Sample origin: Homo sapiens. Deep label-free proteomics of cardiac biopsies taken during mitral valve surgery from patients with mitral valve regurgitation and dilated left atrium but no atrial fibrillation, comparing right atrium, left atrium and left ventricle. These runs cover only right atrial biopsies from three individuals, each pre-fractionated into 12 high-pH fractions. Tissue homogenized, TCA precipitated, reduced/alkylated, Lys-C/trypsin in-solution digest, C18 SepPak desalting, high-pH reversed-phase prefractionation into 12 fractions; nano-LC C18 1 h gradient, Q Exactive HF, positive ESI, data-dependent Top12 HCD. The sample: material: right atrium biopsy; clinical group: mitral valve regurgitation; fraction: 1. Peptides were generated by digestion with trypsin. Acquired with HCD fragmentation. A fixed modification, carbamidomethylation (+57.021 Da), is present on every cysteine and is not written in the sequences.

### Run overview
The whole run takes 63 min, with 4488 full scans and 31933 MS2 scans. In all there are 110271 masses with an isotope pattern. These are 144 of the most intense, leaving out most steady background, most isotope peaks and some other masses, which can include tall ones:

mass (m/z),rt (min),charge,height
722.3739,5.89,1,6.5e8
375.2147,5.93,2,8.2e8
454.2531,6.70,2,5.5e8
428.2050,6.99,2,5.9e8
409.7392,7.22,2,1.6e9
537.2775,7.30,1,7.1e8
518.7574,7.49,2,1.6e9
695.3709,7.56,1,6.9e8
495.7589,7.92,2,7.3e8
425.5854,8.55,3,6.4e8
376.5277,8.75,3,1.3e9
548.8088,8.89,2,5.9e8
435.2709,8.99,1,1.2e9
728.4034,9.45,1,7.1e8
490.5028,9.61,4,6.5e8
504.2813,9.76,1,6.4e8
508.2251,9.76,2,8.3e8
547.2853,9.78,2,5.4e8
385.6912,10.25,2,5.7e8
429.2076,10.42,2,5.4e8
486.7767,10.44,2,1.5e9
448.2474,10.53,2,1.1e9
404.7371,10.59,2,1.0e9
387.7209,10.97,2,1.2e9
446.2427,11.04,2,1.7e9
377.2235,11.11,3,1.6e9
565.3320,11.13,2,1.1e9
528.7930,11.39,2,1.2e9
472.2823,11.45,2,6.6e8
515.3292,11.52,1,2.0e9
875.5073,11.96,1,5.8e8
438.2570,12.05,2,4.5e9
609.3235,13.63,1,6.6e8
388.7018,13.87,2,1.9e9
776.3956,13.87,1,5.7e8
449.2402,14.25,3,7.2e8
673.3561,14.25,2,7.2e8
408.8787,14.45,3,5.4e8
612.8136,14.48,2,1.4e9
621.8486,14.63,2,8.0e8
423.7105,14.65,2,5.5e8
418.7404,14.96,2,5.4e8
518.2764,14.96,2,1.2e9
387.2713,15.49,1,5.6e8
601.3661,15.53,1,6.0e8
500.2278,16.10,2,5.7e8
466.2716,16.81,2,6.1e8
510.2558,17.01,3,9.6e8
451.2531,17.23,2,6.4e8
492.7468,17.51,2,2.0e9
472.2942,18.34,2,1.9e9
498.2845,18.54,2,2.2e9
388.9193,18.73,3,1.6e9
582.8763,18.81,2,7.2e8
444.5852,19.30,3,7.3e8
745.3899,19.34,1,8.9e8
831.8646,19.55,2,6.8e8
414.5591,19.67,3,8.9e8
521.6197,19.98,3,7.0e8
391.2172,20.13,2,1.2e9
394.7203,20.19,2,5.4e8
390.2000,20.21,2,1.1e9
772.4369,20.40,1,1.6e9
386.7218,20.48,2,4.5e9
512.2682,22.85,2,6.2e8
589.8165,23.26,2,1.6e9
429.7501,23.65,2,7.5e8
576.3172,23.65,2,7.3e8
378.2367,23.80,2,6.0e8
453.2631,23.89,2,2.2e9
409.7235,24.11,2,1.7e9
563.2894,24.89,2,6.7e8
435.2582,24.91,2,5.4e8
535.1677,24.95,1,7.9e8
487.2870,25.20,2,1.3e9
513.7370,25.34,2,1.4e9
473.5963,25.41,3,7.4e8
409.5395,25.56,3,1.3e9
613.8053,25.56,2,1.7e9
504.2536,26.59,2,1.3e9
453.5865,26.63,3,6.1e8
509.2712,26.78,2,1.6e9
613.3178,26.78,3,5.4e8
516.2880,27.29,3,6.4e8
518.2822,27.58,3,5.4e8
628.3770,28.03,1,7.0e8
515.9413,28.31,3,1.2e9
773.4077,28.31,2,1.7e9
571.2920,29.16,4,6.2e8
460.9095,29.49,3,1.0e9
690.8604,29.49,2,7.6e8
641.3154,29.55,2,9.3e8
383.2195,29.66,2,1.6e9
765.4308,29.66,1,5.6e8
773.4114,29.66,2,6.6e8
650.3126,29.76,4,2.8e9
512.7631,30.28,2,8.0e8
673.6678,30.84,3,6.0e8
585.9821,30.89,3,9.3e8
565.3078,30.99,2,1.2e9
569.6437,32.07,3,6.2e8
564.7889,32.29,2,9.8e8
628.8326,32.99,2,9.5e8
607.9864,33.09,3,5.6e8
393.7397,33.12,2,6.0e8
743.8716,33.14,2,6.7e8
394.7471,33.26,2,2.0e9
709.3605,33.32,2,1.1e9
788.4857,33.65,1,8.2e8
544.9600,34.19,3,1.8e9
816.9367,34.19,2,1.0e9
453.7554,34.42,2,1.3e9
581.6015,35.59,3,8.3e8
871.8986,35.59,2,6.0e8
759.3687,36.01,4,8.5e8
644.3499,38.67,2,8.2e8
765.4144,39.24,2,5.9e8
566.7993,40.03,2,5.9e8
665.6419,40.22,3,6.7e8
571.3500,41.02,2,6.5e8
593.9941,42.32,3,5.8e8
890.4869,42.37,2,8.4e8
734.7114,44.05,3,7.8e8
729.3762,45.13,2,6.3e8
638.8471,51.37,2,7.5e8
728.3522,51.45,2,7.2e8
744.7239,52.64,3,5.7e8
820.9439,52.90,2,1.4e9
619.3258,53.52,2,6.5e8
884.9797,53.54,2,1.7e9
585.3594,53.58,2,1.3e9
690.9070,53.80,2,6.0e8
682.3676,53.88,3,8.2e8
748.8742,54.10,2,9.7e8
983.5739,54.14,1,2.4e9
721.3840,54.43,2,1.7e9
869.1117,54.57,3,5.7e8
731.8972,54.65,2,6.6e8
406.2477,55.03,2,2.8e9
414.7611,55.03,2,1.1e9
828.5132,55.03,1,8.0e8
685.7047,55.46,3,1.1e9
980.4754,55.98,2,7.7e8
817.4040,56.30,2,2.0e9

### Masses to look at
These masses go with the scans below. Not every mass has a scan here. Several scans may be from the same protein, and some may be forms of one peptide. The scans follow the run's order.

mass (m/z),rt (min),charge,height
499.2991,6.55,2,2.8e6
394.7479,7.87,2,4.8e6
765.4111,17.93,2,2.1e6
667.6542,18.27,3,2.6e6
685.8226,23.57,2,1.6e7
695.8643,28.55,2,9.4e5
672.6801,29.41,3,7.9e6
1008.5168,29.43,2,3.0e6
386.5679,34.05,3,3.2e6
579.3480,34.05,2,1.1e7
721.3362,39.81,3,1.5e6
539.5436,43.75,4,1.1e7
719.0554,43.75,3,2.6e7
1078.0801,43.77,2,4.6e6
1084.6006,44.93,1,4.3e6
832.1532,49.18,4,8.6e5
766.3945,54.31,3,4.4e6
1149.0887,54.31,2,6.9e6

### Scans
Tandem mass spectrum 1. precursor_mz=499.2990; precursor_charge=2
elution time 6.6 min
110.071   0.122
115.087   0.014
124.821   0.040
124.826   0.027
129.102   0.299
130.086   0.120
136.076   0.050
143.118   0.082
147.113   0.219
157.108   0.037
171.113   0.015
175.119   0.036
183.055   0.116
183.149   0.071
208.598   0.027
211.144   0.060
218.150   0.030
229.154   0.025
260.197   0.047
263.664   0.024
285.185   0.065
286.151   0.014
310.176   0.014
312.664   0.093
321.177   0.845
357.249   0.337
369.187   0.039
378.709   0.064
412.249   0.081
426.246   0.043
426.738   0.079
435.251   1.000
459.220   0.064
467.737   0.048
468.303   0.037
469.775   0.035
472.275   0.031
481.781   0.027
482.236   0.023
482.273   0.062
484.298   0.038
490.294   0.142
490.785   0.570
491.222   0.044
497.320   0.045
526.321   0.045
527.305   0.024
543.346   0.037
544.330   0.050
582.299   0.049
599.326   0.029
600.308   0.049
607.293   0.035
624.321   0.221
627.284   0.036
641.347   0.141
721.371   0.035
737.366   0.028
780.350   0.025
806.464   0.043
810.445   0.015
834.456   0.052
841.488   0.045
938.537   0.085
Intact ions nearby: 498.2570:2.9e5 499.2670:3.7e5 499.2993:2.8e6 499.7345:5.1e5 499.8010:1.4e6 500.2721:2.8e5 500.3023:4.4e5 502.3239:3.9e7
Interpretation: RVNRDPIK (very high, 99%)
Peak assignments: 321.177: b5(2+) | 490.785: parent-NH3(2+) | 357.249: y3 | 129.102: y1-H2O | 624.321: b5-NH3 | 147.113: y1 | 490.294: parent-H2O(2+) | 641.347: b5 | 130.086: y1-NH3 | 312.664: b5-NH3(2+) | 183.149: int. PI-CO | 482.273: int. RDPI | 211.144: int. PI | 834.456: b7-NH3 | 260.197: y2 | 526.321: b4 | 841.488: y7 | 426.246: b7(2+) | 369.187: int. RDP | 721.371: b6-NH3 | 472.275: y4 | 263.664: b4(2+)

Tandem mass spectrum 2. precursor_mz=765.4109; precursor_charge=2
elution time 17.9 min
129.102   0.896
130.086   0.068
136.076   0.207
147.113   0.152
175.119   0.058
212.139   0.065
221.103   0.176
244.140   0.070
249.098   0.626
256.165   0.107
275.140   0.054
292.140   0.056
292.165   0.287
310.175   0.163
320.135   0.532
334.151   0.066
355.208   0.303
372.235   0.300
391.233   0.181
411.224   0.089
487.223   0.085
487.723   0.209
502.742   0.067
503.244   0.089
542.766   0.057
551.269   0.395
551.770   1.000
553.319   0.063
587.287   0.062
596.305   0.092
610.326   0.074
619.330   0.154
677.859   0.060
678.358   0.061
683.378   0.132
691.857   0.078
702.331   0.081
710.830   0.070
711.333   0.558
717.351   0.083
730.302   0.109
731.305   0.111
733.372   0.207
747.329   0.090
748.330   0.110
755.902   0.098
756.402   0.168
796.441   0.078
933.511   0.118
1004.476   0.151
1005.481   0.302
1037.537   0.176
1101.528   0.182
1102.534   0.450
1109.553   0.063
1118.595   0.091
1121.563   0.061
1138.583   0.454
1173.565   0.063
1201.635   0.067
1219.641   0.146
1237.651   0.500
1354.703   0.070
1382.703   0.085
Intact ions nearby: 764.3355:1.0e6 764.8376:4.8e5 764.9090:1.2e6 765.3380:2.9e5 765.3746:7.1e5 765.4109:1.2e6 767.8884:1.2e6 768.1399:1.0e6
Interpretation: YKVTGLRDGQTYK at M+1 (very high, 99%)
Peak assignments: 129.102: y1-H2O | 711.333: y6 | 1237.651: y11 | 1138.583: y10 | 292.165: b2 | 136.076: imm Y | 391.233: b3 | 1037.537: y9 | 756.402: parent-NH3(2+) | 310.175: y2 | 619.330: y11(2+) | 147.113: y1 | 1219.641: b11 | 683.378: y12(2+) | 933.511: b8 | 755.902: parent-H2O(2+) | 596.305: y5 | 1118.595: b10 | 411.224: y3 | 1382.703: b12 | 691.857: b12(2+) | 610.326: b11(2+) | 1354.703: a12 | 130.086: y1-NH3 | 1201.635: b11-H2O | 1121.563: y10-NH3 | 275.140: b2-NH3

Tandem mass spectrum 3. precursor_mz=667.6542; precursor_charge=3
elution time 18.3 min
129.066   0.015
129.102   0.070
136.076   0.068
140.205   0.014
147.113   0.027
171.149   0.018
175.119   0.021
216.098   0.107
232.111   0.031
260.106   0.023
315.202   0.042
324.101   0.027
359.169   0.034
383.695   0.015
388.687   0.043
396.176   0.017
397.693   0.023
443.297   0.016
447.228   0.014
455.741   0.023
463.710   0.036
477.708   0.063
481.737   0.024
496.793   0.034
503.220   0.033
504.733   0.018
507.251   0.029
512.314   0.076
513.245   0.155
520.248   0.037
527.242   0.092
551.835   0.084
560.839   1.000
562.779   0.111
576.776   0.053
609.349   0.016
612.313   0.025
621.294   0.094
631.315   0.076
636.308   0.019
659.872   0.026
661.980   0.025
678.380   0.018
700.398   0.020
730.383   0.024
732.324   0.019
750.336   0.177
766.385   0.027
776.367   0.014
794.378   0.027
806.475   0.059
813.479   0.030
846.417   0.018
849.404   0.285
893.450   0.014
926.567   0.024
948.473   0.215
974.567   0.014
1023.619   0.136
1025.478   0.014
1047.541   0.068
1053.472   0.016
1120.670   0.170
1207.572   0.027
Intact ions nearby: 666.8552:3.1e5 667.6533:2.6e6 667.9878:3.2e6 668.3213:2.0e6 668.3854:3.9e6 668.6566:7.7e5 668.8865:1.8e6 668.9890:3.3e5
Interpretation: RSDSGKYCVVVENSTGSR (very high, 99%)
Peak assignments: 849.404: y8 | 948.473: y9 | 750.336: y7 | 621.294: y6 | 527.242: b9(2+) | 631.315: b6 | 136.076: imm Y | 1047.541: y10 | 477.708: b8(2+) | 576.776: b10(2+) | 388.687: b7-H2O(2+) | 359.169: b3 | 503.220: b5 | 507.251: y5 | 1207.572: y11 | 794.378: b7 | 766.385: a7 | 661.980: parent-NH3(3+) | 397.693: b7(2+) | 175.119: y1 | 732.324: y7-H2O | 1053.472: b9 | 776.367: b7-H2O | 1025.478: a9
Looks chimeric with: TNPPLIQEKPAK, charge 2, m/z 668.38; its peaks: 147.113: y1 | 216.098: b2 | 315.202: y3 | 443.297: y4 | 700.398: y6 | 813.479: y7 | 926.567: y8 | 1023.619: y9 | 1120.670: y10

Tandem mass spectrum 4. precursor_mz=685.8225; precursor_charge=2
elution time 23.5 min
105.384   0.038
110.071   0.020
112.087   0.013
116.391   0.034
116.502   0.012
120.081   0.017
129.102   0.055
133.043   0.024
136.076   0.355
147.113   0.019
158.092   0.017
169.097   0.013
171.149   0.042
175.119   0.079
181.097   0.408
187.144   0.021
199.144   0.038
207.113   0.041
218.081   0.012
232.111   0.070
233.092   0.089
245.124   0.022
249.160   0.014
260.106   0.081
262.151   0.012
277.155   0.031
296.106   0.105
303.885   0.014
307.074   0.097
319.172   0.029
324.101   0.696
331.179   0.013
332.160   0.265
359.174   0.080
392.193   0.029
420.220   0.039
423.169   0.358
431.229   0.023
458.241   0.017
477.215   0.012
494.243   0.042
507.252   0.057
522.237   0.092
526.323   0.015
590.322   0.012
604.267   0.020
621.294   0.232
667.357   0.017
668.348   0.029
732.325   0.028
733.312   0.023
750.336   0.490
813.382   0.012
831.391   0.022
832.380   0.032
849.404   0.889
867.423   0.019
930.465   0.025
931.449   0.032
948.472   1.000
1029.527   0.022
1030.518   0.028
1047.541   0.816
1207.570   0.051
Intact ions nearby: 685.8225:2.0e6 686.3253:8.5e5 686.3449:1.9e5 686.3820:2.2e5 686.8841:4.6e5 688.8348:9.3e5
Against scan 3, the neutral mass is about 630.31 Da lighter. Shared peaks include that scan's y1, y5, y8, y9, y10 and y11. Moved by the same mass: scan 3's b9 to 423.169 (b3 here).
Interpretation: YCVVVENSTGSR (very high, 99%)
Peak assignments: 948.472: y9 | 849.404: y8 | 1047.541: y10 | 324.101: b2 | 423.169: b3 | 136.076: imm Y | 296.106: a2 | 522.237: b4 | 260.106: int. CV | 359.174: int. CVV | 175.119: y1 | 232.111: int. CV-CO | 507.252: y5 | 1207.570: y11 | 494.243: a4 | 171.149: int. VV-CO | 420.220: y4 | 199.144: int. VV | 832.380: y8-NH3 | 931.449: y9-NH3 | 319.172: y3 | 1030.518: y10-NH3 | 930.465: y9-H2O | 133.043: imm C(cam) | 733.312: y7-NH3 | 831.391: y8-H2O | 1029.527: y10-H2O | 245.124: y2-NH3 | 604.267: y6-NH3 | 458.241: int. CVVV | 158.092: y1-NH3 | 112.087: imm R-NH3 | 262.151: y2

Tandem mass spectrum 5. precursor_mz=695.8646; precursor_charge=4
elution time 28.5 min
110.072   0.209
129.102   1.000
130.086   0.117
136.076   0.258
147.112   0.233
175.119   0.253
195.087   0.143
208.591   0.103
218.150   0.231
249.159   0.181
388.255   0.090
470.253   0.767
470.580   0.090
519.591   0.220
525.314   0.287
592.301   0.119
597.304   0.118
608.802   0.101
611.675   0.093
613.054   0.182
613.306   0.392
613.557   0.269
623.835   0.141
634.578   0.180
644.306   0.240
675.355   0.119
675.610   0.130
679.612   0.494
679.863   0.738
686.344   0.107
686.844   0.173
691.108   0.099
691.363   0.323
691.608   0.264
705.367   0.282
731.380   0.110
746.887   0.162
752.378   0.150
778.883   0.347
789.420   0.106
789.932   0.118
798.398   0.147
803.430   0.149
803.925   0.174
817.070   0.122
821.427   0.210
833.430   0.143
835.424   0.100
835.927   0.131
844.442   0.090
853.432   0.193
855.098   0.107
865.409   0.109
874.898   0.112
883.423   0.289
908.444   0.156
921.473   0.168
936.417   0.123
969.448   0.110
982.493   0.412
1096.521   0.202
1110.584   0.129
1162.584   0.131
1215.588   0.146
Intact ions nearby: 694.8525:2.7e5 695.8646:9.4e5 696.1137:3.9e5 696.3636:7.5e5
Interpretation: VRDSLRPDHGLYM(ox)IKVENDHGIAK at M+1 (very high, 99%)
Peak assignments: 129.102: y1-H2O | 470.253: b8(2+) | 679.863: parent-CH4SO(4+) M+1 | 679.612: parent-CH4SO(4+) | 982.493: y9 | 778.883: b13(2+) | 691.363: parent-H2O(4+) M+1 | 883.423: y8 | 525.314: y5 | 705.367: b12(2+) | 691.608: parent-H2O(4+) M+2 | 136.076: imm Y | 147.112: y1 | 218.150: y2 | 519.591: b13(3+) | 110.072: imm H | 752.378: b19(3+) | 623.835: b11(2+) | 835.927: b14(2+) M+1 | 1110.584: y10 | 817.070: b21(3+) | 130.086: y1-NH3 | 865.409: y8-H2O | 835.424: b14(2+) | 691.108: parent-H2O(4+) | 470.580: b12(3+) | 388.255: y4

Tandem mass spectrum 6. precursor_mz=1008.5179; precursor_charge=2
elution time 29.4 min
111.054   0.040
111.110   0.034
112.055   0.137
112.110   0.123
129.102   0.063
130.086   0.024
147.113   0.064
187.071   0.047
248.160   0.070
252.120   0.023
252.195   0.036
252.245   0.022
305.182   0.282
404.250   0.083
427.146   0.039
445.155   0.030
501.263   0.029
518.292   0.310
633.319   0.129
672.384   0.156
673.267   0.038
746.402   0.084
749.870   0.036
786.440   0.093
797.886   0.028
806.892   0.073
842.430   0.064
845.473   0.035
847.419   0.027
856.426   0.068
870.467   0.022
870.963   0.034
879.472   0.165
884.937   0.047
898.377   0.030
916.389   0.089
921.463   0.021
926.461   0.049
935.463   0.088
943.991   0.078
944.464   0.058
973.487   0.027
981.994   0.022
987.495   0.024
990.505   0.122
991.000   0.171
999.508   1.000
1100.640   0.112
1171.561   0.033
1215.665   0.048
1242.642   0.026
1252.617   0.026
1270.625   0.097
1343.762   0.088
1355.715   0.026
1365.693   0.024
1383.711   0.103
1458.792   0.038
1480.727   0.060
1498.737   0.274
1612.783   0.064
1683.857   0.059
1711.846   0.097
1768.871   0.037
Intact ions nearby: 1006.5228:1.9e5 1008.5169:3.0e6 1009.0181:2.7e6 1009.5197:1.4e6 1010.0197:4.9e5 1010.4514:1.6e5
Interpretation: EEGELDKDRVVIDNVGTK (very high, 99%)
Peak assignments: 999.508: parent-H2O(2+) | 518.292: y5 | 305.182: y3 | 1498.737: b13 | 879.472: y16(2+) | 672.384: y12(2+) | 633.319: y6 | 1100.640: y10 | 1383.711: b12 | 1711.846: b15 | 1270.625: b11 | 786.440: y14(2+) | 916.389: b8 | 935.463: b17(2+) | 1343.762: y12 | 746.402: y7 | 404.250: y4 | 943.991: y17(2+) | 806.892: b14(2+) | 248.160: y2 | 856.426: b15(2+) | 147.113: y1 | 1612.783: b14 | 129.102: y1-H2O | 1480.727: b13-H2O | 1683.857: a15 | 926.461: b17-H2O(2+) | 1215.665: y11 | 187.071: int. EG | 884.937: b16(2+) | 427.146: b4-H2O | 1458.792: y13 | 673.267: b6 | 1768.871: b16 | 749.870: b13(2+) | 845.473: y8 | 870.963: y16-NH3(2+) | 1171.561: b10 | 445.155: b4 | 898.377: b8-H2O | 501.263: y5-NH3 | 797.886: b14-H2O(2+) | 847.419: b15-H2O(2+) | 1252.617: b11-H2O | 1355.715: a12 | 130.086: y1-NH3 | 1365.693: b12-H2O | 870.467: y16-H2O(2+)

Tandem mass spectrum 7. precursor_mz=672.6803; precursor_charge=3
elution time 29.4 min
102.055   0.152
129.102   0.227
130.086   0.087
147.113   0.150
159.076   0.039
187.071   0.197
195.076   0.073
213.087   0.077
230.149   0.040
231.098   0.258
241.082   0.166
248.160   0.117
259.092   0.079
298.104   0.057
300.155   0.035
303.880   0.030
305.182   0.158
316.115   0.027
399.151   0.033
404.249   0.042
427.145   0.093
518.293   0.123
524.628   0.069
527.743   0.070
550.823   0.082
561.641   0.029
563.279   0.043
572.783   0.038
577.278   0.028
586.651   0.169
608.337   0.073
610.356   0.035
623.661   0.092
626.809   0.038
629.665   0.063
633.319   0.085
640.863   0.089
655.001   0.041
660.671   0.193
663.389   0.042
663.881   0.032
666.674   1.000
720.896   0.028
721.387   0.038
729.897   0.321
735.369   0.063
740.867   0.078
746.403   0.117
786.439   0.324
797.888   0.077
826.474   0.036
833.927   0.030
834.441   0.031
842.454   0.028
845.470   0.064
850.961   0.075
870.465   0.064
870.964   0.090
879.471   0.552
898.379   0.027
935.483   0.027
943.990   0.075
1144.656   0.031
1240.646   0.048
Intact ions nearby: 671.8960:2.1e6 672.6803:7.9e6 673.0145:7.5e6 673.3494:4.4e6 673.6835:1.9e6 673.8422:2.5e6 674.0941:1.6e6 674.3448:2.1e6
The same neutral mass as scan 6, in a different charge state and at about the same time. Shared peaks include scan 6's y4, y5, y6, y7, y8, y14(2+), y16(2+) and y17(2+).
Interpretation: EEGELDKDRVVIDNVGTK (very high, 99%)
Peak assignments: 666.674: parent-H2O(3+) | 879.471: y16(2+) | 786.439: y14(2+) | 729.897: y13(2+) | 231.098: a2 | 129.102: y1-H2O | 187.071: int. EG | 586.651: y16(3+) | 241.082: b2-H2O | 305.182: y3 | 102.055: a1 | 147.113: y1 | 518.293: y5 | 248.160: y2 | 746.403: y7 | 427.145: b4-H2O | 870.964: y16-NH3(2+) | 130.086: y1-NH3 | 633.319: y6 | 550.823: y10(2+) | 259.092: b2 | 740.867: b13-H2O(2+) | 797.888: b14-H2O(2+) | 850.961: y15(2+) | 943.990: y17(2+) | 608.337: y11(2+) | 527.743: b9-H2O(2+) | 845.470: y8 | 870.465: y16-H2O(2+) | 629.665: y17(3+) | 298.104: b3-H2O | 404.249: y4 | 230.149: y2-H2O | 159.076: int. GT | 626.809: b11-H2O(2+) | 721.387: y13-NH3(2+) | 300.155: int. GEL | 720.896: y13-H2O(2+) | 842.454: y15-NH3(2+) | 577.278: b10-H2O(2+) | 316.115: b3 | 935.483: y17-NH3(2+) | 898.379: b8-H2O

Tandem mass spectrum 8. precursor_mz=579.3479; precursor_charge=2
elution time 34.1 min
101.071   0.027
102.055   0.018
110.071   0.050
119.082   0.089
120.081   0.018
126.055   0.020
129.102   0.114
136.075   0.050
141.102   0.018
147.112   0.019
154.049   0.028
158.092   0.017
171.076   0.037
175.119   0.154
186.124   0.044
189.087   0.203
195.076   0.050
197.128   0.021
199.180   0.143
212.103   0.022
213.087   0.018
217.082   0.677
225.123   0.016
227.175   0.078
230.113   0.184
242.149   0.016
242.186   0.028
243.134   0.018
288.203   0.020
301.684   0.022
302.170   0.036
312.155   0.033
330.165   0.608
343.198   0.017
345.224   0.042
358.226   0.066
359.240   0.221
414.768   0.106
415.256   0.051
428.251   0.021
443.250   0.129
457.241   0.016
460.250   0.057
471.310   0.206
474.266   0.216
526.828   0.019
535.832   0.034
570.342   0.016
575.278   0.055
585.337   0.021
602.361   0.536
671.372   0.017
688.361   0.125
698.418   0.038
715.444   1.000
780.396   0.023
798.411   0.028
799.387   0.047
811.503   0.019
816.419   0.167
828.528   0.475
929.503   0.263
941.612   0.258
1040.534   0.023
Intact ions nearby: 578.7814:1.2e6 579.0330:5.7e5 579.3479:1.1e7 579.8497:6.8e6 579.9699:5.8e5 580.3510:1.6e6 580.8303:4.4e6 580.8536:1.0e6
Interpretation: SELIIKDALR (very high, 99%)
Peak assignments: 715.444: y6 | 217.082: b2 | 330.165: b3 | 602.361: y5 | 828.528: y7 | 941.612: y8 | 359.240: y3 | 474.266: y4 | 471.310: y8(2+) | 189.087: a2 | 175.119: y1 | 199.180: int. LI-CO | 443.250: b4 | 414.768: y7(2+) | 227.175: int. LI | 358.226: y6(2+) | 415.256: a4 | 698.418: y6-NH3 | 302.170: a3 | 535.832: y9(2+) | 312.155: b3-H2O | 242.186: int. IK | 301.684: y5(2+) | 428.251: int. IKDA | 585.337: y5-NH3 | 288.203: y2 | 526.828: y9-H2O(2+) | 811.503: y7-NH3 | 243.134: int. EL | 102.055: imm E | 158.092: y1-NH3 | 457.241: y4-NH3 | 225.123: int. EL-H2O | 570.342: parent-H2O(2+)

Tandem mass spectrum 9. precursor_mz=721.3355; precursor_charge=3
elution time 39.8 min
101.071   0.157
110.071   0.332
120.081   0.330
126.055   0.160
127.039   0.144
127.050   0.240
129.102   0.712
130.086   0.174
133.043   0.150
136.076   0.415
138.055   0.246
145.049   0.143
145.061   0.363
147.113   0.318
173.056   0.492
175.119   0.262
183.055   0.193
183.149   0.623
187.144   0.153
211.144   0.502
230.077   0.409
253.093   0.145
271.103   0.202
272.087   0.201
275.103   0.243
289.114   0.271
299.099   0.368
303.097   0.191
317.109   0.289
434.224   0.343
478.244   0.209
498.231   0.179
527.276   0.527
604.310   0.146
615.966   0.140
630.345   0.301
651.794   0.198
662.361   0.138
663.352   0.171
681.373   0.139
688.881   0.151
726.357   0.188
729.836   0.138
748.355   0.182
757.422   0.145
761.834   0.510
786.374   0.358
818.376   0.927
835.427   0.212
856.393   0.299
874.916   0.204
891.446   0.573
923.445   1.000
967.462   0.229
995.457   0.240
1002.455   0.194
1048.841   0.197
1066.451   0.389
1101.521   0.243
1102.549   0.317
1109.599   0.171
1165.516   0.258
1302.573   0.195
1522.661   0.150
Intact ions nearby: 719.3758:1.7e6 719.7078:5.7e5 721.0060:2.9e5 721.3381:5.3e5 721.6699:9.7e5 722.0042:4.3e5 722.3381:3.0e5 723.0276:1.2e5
Interpretation: N(deam)GGSPIIGYHVEM(ox)CPVGTEK (high, 95%)
Peak assignments: 923.445: y16(2+) | 818.376: y14(2+) | 129.102: y1-H2O | 183.149: int. PI-CO | 891.446: y16-CH4SO(2+) | 761.834: y13(2+) | 211.144: int. PI | 173.056: b2 | 136.076: imm Y | 230.077: b3 | 1066.451: y9 | 299.099: b4-H2O | 145.061: a2 | 786.374: y14-CH4SO(2+) | 434.224: y4 | 110.071: imm H | 147.113: y1 | 630.345: y6 | 317.109: b4 | 289.114: a4 | 1165.516: y10 | 1101.521: y10-CH4SO | 874.916: y15(2+) | 651.794: y11(2+) | 1302.573: y11 | 1002.455: y9-CH4SO | 130.086: y1-NH3 | 1522.661: y13 | 133.043: imm C(cam) | 681.373: int. PIIGYH | 729.836: y13-CH4SO(2+)

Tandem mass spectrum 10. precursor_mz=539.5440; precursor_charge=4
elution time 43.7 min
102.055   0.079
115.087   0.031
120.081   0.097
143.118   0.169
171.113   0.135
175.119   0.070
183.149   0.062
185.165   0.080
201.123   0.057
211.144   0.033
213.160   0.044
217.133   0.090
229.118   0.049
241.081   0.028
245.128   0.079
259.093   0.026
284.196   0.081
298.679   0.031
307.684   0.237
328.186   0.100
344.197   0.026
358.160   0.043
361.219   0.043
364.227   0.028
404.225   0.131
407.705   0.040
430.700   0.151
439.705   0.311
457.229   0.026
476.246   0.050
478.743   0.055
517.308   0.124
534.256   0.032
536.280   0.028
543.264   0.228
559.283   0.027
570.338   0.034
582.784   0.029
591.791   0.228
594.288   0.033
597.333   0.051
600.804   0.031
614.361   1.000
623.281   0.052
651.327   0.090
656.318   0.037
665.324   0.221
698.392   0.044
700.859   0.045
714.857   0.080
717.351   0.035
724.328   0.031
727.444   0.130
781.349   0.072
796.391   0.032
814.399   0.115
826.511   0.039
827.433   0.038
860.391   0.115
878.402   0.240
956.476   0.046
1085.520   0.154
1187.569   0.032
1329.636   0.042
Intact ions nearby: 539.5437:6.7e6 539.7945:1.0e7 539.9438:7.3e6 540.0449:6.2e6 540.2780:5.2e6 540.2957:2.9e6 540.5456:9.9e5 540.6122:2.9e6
Interpretation: RKGEVQEEEPFVLPLTQR (very high, 99%)
Peak assignments: 614.361: y5 | 307.684: y5(2+) | 543.264: b9(2+) | 591.791: b10(2+) | 665.324: b11(2+) | 1085.520: b9 | 404.225: y3 | 727.444: y6 | 517.308: y4 | 120.081: imm F | 217.133: int. PF-CO | 714.857: b12(2+) | 185.165: int. VL-CO | 245.128: int. PF | 102.055: imm E | 175.119: y1 | 183.149: int. LP-CO | 201.123: int. EV-CO | 478.743: b8(2+) | 597.333: y5-NH3 | 229.118: int. EV | 956.476: b8 | 213.160: int. VL | 698.392: b6 | 1329.636: b11 | 826.511: y7 | 827.433: b7 | 656.318: b11-H2O(2+) | 570.338: b5 | 211.144: int. LP | 534.256: b9-H2O(2+) | 298.679: y5-H2O(2+) | 582.784: b10-H2O(2+) | 364.227: y6(2+) | 241.081: int. EE-H2O | 259.093: int. EE | 344.197: int. PFV

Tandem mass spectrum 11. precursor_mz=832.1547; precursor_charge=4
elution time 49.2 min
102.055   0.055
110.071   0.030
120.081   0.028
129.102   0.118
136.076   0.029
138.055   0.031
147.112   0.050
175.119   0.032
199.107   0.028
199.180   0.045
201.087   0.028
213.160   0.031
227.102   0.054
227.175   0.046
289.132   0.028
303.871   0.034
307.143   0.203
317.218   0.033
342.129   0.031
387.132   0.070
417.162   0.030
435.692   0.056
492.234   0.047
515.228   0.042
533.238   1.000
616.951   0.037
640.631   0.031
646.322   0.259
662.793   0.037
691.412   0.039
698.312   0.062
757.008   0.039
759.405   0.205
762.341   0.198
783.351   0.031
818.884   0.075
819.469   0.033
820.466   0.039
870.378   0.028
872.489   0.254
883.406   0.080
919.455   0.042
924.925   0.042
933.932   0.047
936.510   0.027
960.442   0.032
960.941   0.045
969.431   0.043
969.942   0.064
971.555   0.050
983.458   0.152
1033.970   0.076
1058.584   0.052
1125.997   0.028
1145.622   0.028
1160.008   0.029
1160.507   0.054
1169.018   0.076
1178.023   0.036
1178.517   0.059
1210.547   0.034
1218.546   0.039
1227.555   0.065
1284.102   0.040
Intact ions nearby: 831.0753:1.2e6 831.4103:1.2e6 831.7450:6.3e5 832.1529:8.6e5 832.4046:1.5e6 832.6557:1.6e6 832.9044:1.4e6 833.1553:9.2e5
Interpretation: AM(ox)KDGVHDIPEDAQLETAENSSVIIIPECK (very high, 99%)
Peak assignments: 533.238: y4 | 646.322: y5 | 872.489: y7 | 759.405: y6 | 307.143: y2 | 762.341: b14(2+) | 983.458: b9 | 129.102: y1-H2O | 883.406: b16(2+) | 1033.970: b19(2+) | 1169.018: b22-H2O(2+) | 818.884: b15(2+) | 387.132: int. PEC | 1227.555: b23(2+) | 698.312: b13(2+) | 1178.517: b22(2+) M+1 | 435.692: b8(2+) | 102.055: imm E | 227.102: int. PE | 1058.584: y9 | 147.112: y1 | 971.555: y8 | 933.932: b17(2+) | 492.234: b9(2+) | 227.175: int. II | 960.941: b18-NH3(2+) | 199.180: int. II-CO | 919.455: b9-CH4SO | 924.925: b17-H2O(2+) | 515.228: y4-H2O | 1284.102: b24(2+) | 1218.546: b23-H2O(2+) | 662.793: b12(2+) | 1178.023: b22(2+) | 960.442: b18-H2O(2+) | 342.129: int. PED | 213.160: int. VI | 110.071: imm H | 199.107: int. PE-CO | 1145.622: y10 | 870.378: b8 | 201.087: int. AE | 1125.997: b21-NH3(2+) | 289.132: y2-H2O

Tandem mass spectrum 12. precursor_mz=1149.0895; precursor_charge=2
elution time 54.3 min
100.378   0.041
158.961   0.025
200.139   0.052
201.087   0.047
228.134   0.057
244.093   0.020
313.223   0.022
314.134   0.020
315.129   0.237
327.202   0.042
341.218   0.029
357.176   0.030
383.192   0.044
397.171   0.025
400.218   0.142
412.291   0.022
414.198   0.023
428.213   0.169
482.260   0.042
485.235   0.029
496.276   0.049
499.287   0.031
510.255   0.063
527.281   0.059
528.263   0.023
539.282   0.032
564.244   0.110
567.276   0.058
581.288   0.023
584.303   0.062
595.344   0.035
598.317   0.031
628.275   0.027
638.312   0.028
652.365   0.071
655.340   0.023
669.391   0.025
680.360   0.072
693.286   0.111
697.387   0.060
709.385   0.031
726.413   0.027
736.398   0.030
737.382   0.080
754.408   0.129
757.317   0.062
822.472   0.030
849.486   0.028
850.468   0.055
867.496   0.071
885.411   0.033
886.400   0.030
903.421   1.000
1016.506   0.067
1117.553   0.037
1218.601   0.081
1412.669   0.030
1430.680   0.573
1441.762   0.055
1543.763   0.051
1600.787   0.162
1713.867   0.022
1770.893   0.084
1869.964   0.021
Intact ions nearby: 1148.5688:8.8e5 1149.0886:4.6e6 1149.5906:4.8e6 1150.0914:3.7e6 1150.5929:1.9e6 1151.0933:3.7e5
Interpretation: AENIVGLGLPDTTIPIECQEK (very high, 99%)
Peak assignments: 903.421: y7 | 1430.680: y12 | 315.129: b3 | 428.213: b4 | 1600.787: y14 | 400.218: a4 | 754.408: b8 | 693.286: y5 | 564.244: y4 | 1770.893: y16 | 1218.601: y10 | 737.382: b8-NH3 | 680.360: b7-NH3 | 867.496: b9 | 1016.506: y8 | 510.255: b5-NH3 | 757.317: int. PIECQE | 584.303: b6 | 697.387: b7 | 527.281: b5 | 567.276: b6-NH3 | 228.134: int. NI | 850.468: b9-NH3 | 200.139: int. NI-CO | 1543.763: y13 | 201.087: b2 | 383.192: int. GLPD | 327.202: int. NIV | 1117.553: y9 | 885.411: y7-H2O | 499.287: a5 | 886.400: y7-NH3 | 357.176: int. ENI | 736.398: b8-H2O | 1412.669: y12-H2O | 341.218: int. GLGL | 849.486: b9-H2O | 628.275: int. PIECQ | 726.413: a8 | 669.391: a7 | 528.263: int. PDTTI | 1713.867: y15 | 1869.964: y17 | 314.134: int. PDT | 244.093: int. EN

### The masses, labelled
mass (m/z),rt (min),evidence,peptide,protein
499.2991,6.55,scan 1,RVNRDPIK,TTN
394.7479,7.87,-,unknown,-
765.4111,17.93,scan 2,YKVTGLRDGQTYK at M+1,TTN
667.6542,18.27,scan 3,RSDSGKYCVVVENSTGSR,TTN
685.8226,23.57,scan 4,YCVVVENSTGSR,TTN
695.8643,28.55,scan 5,VRDSLRPDHGLYM(ox)IKVENDHGIAK at M+1,TTN
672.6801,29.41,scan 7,EEGELDKDRVVIDNVGTK,TTN
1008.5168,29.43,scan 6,EEGELDKDRVVIDNVGTK,TTN
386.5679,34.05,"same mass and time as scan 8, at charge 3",SELIIKDALR,TTN
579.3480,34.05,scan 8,SELIIKDALR,TTN
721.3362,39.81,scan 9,N(deam)GGSPIIGYHVEM(ox)CPVGTEK,TTN
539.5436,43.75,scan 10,RKGEVQEEEPFVLPLTQR,TTN
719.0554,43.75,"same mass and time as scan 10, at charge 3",RKGEVQEEEPFVLPLTQR,TTN
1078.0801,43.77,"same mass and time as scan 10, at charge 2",RKGEVQEEEPFVLPLTQR,TTN
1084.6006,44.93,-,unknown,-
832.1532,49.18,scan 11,AM(ox)KDGVHDIPEDAQLETAENSSVIIIPECK,TTN
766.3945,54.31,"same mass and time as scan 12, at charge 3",AENIVGLGLPDTTIPIECQEK,TTN
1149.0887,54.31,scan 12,AENIVGLGLPDTTIPIECQEK,TTN

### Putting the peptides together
- Scans 1, 2, 3, 4, 5, 6, 7, 8, 9, 10, 11 and 12: 11 peptides of Titin (TTN, Q8WZ42). These scans cover residues 15238-15257, 15663-15680, 15695-15718, 16068-16095, 16780-16809, 17292-17299, 17810-17827, 18101-18113 and 18411-18431 of its 34350 residues.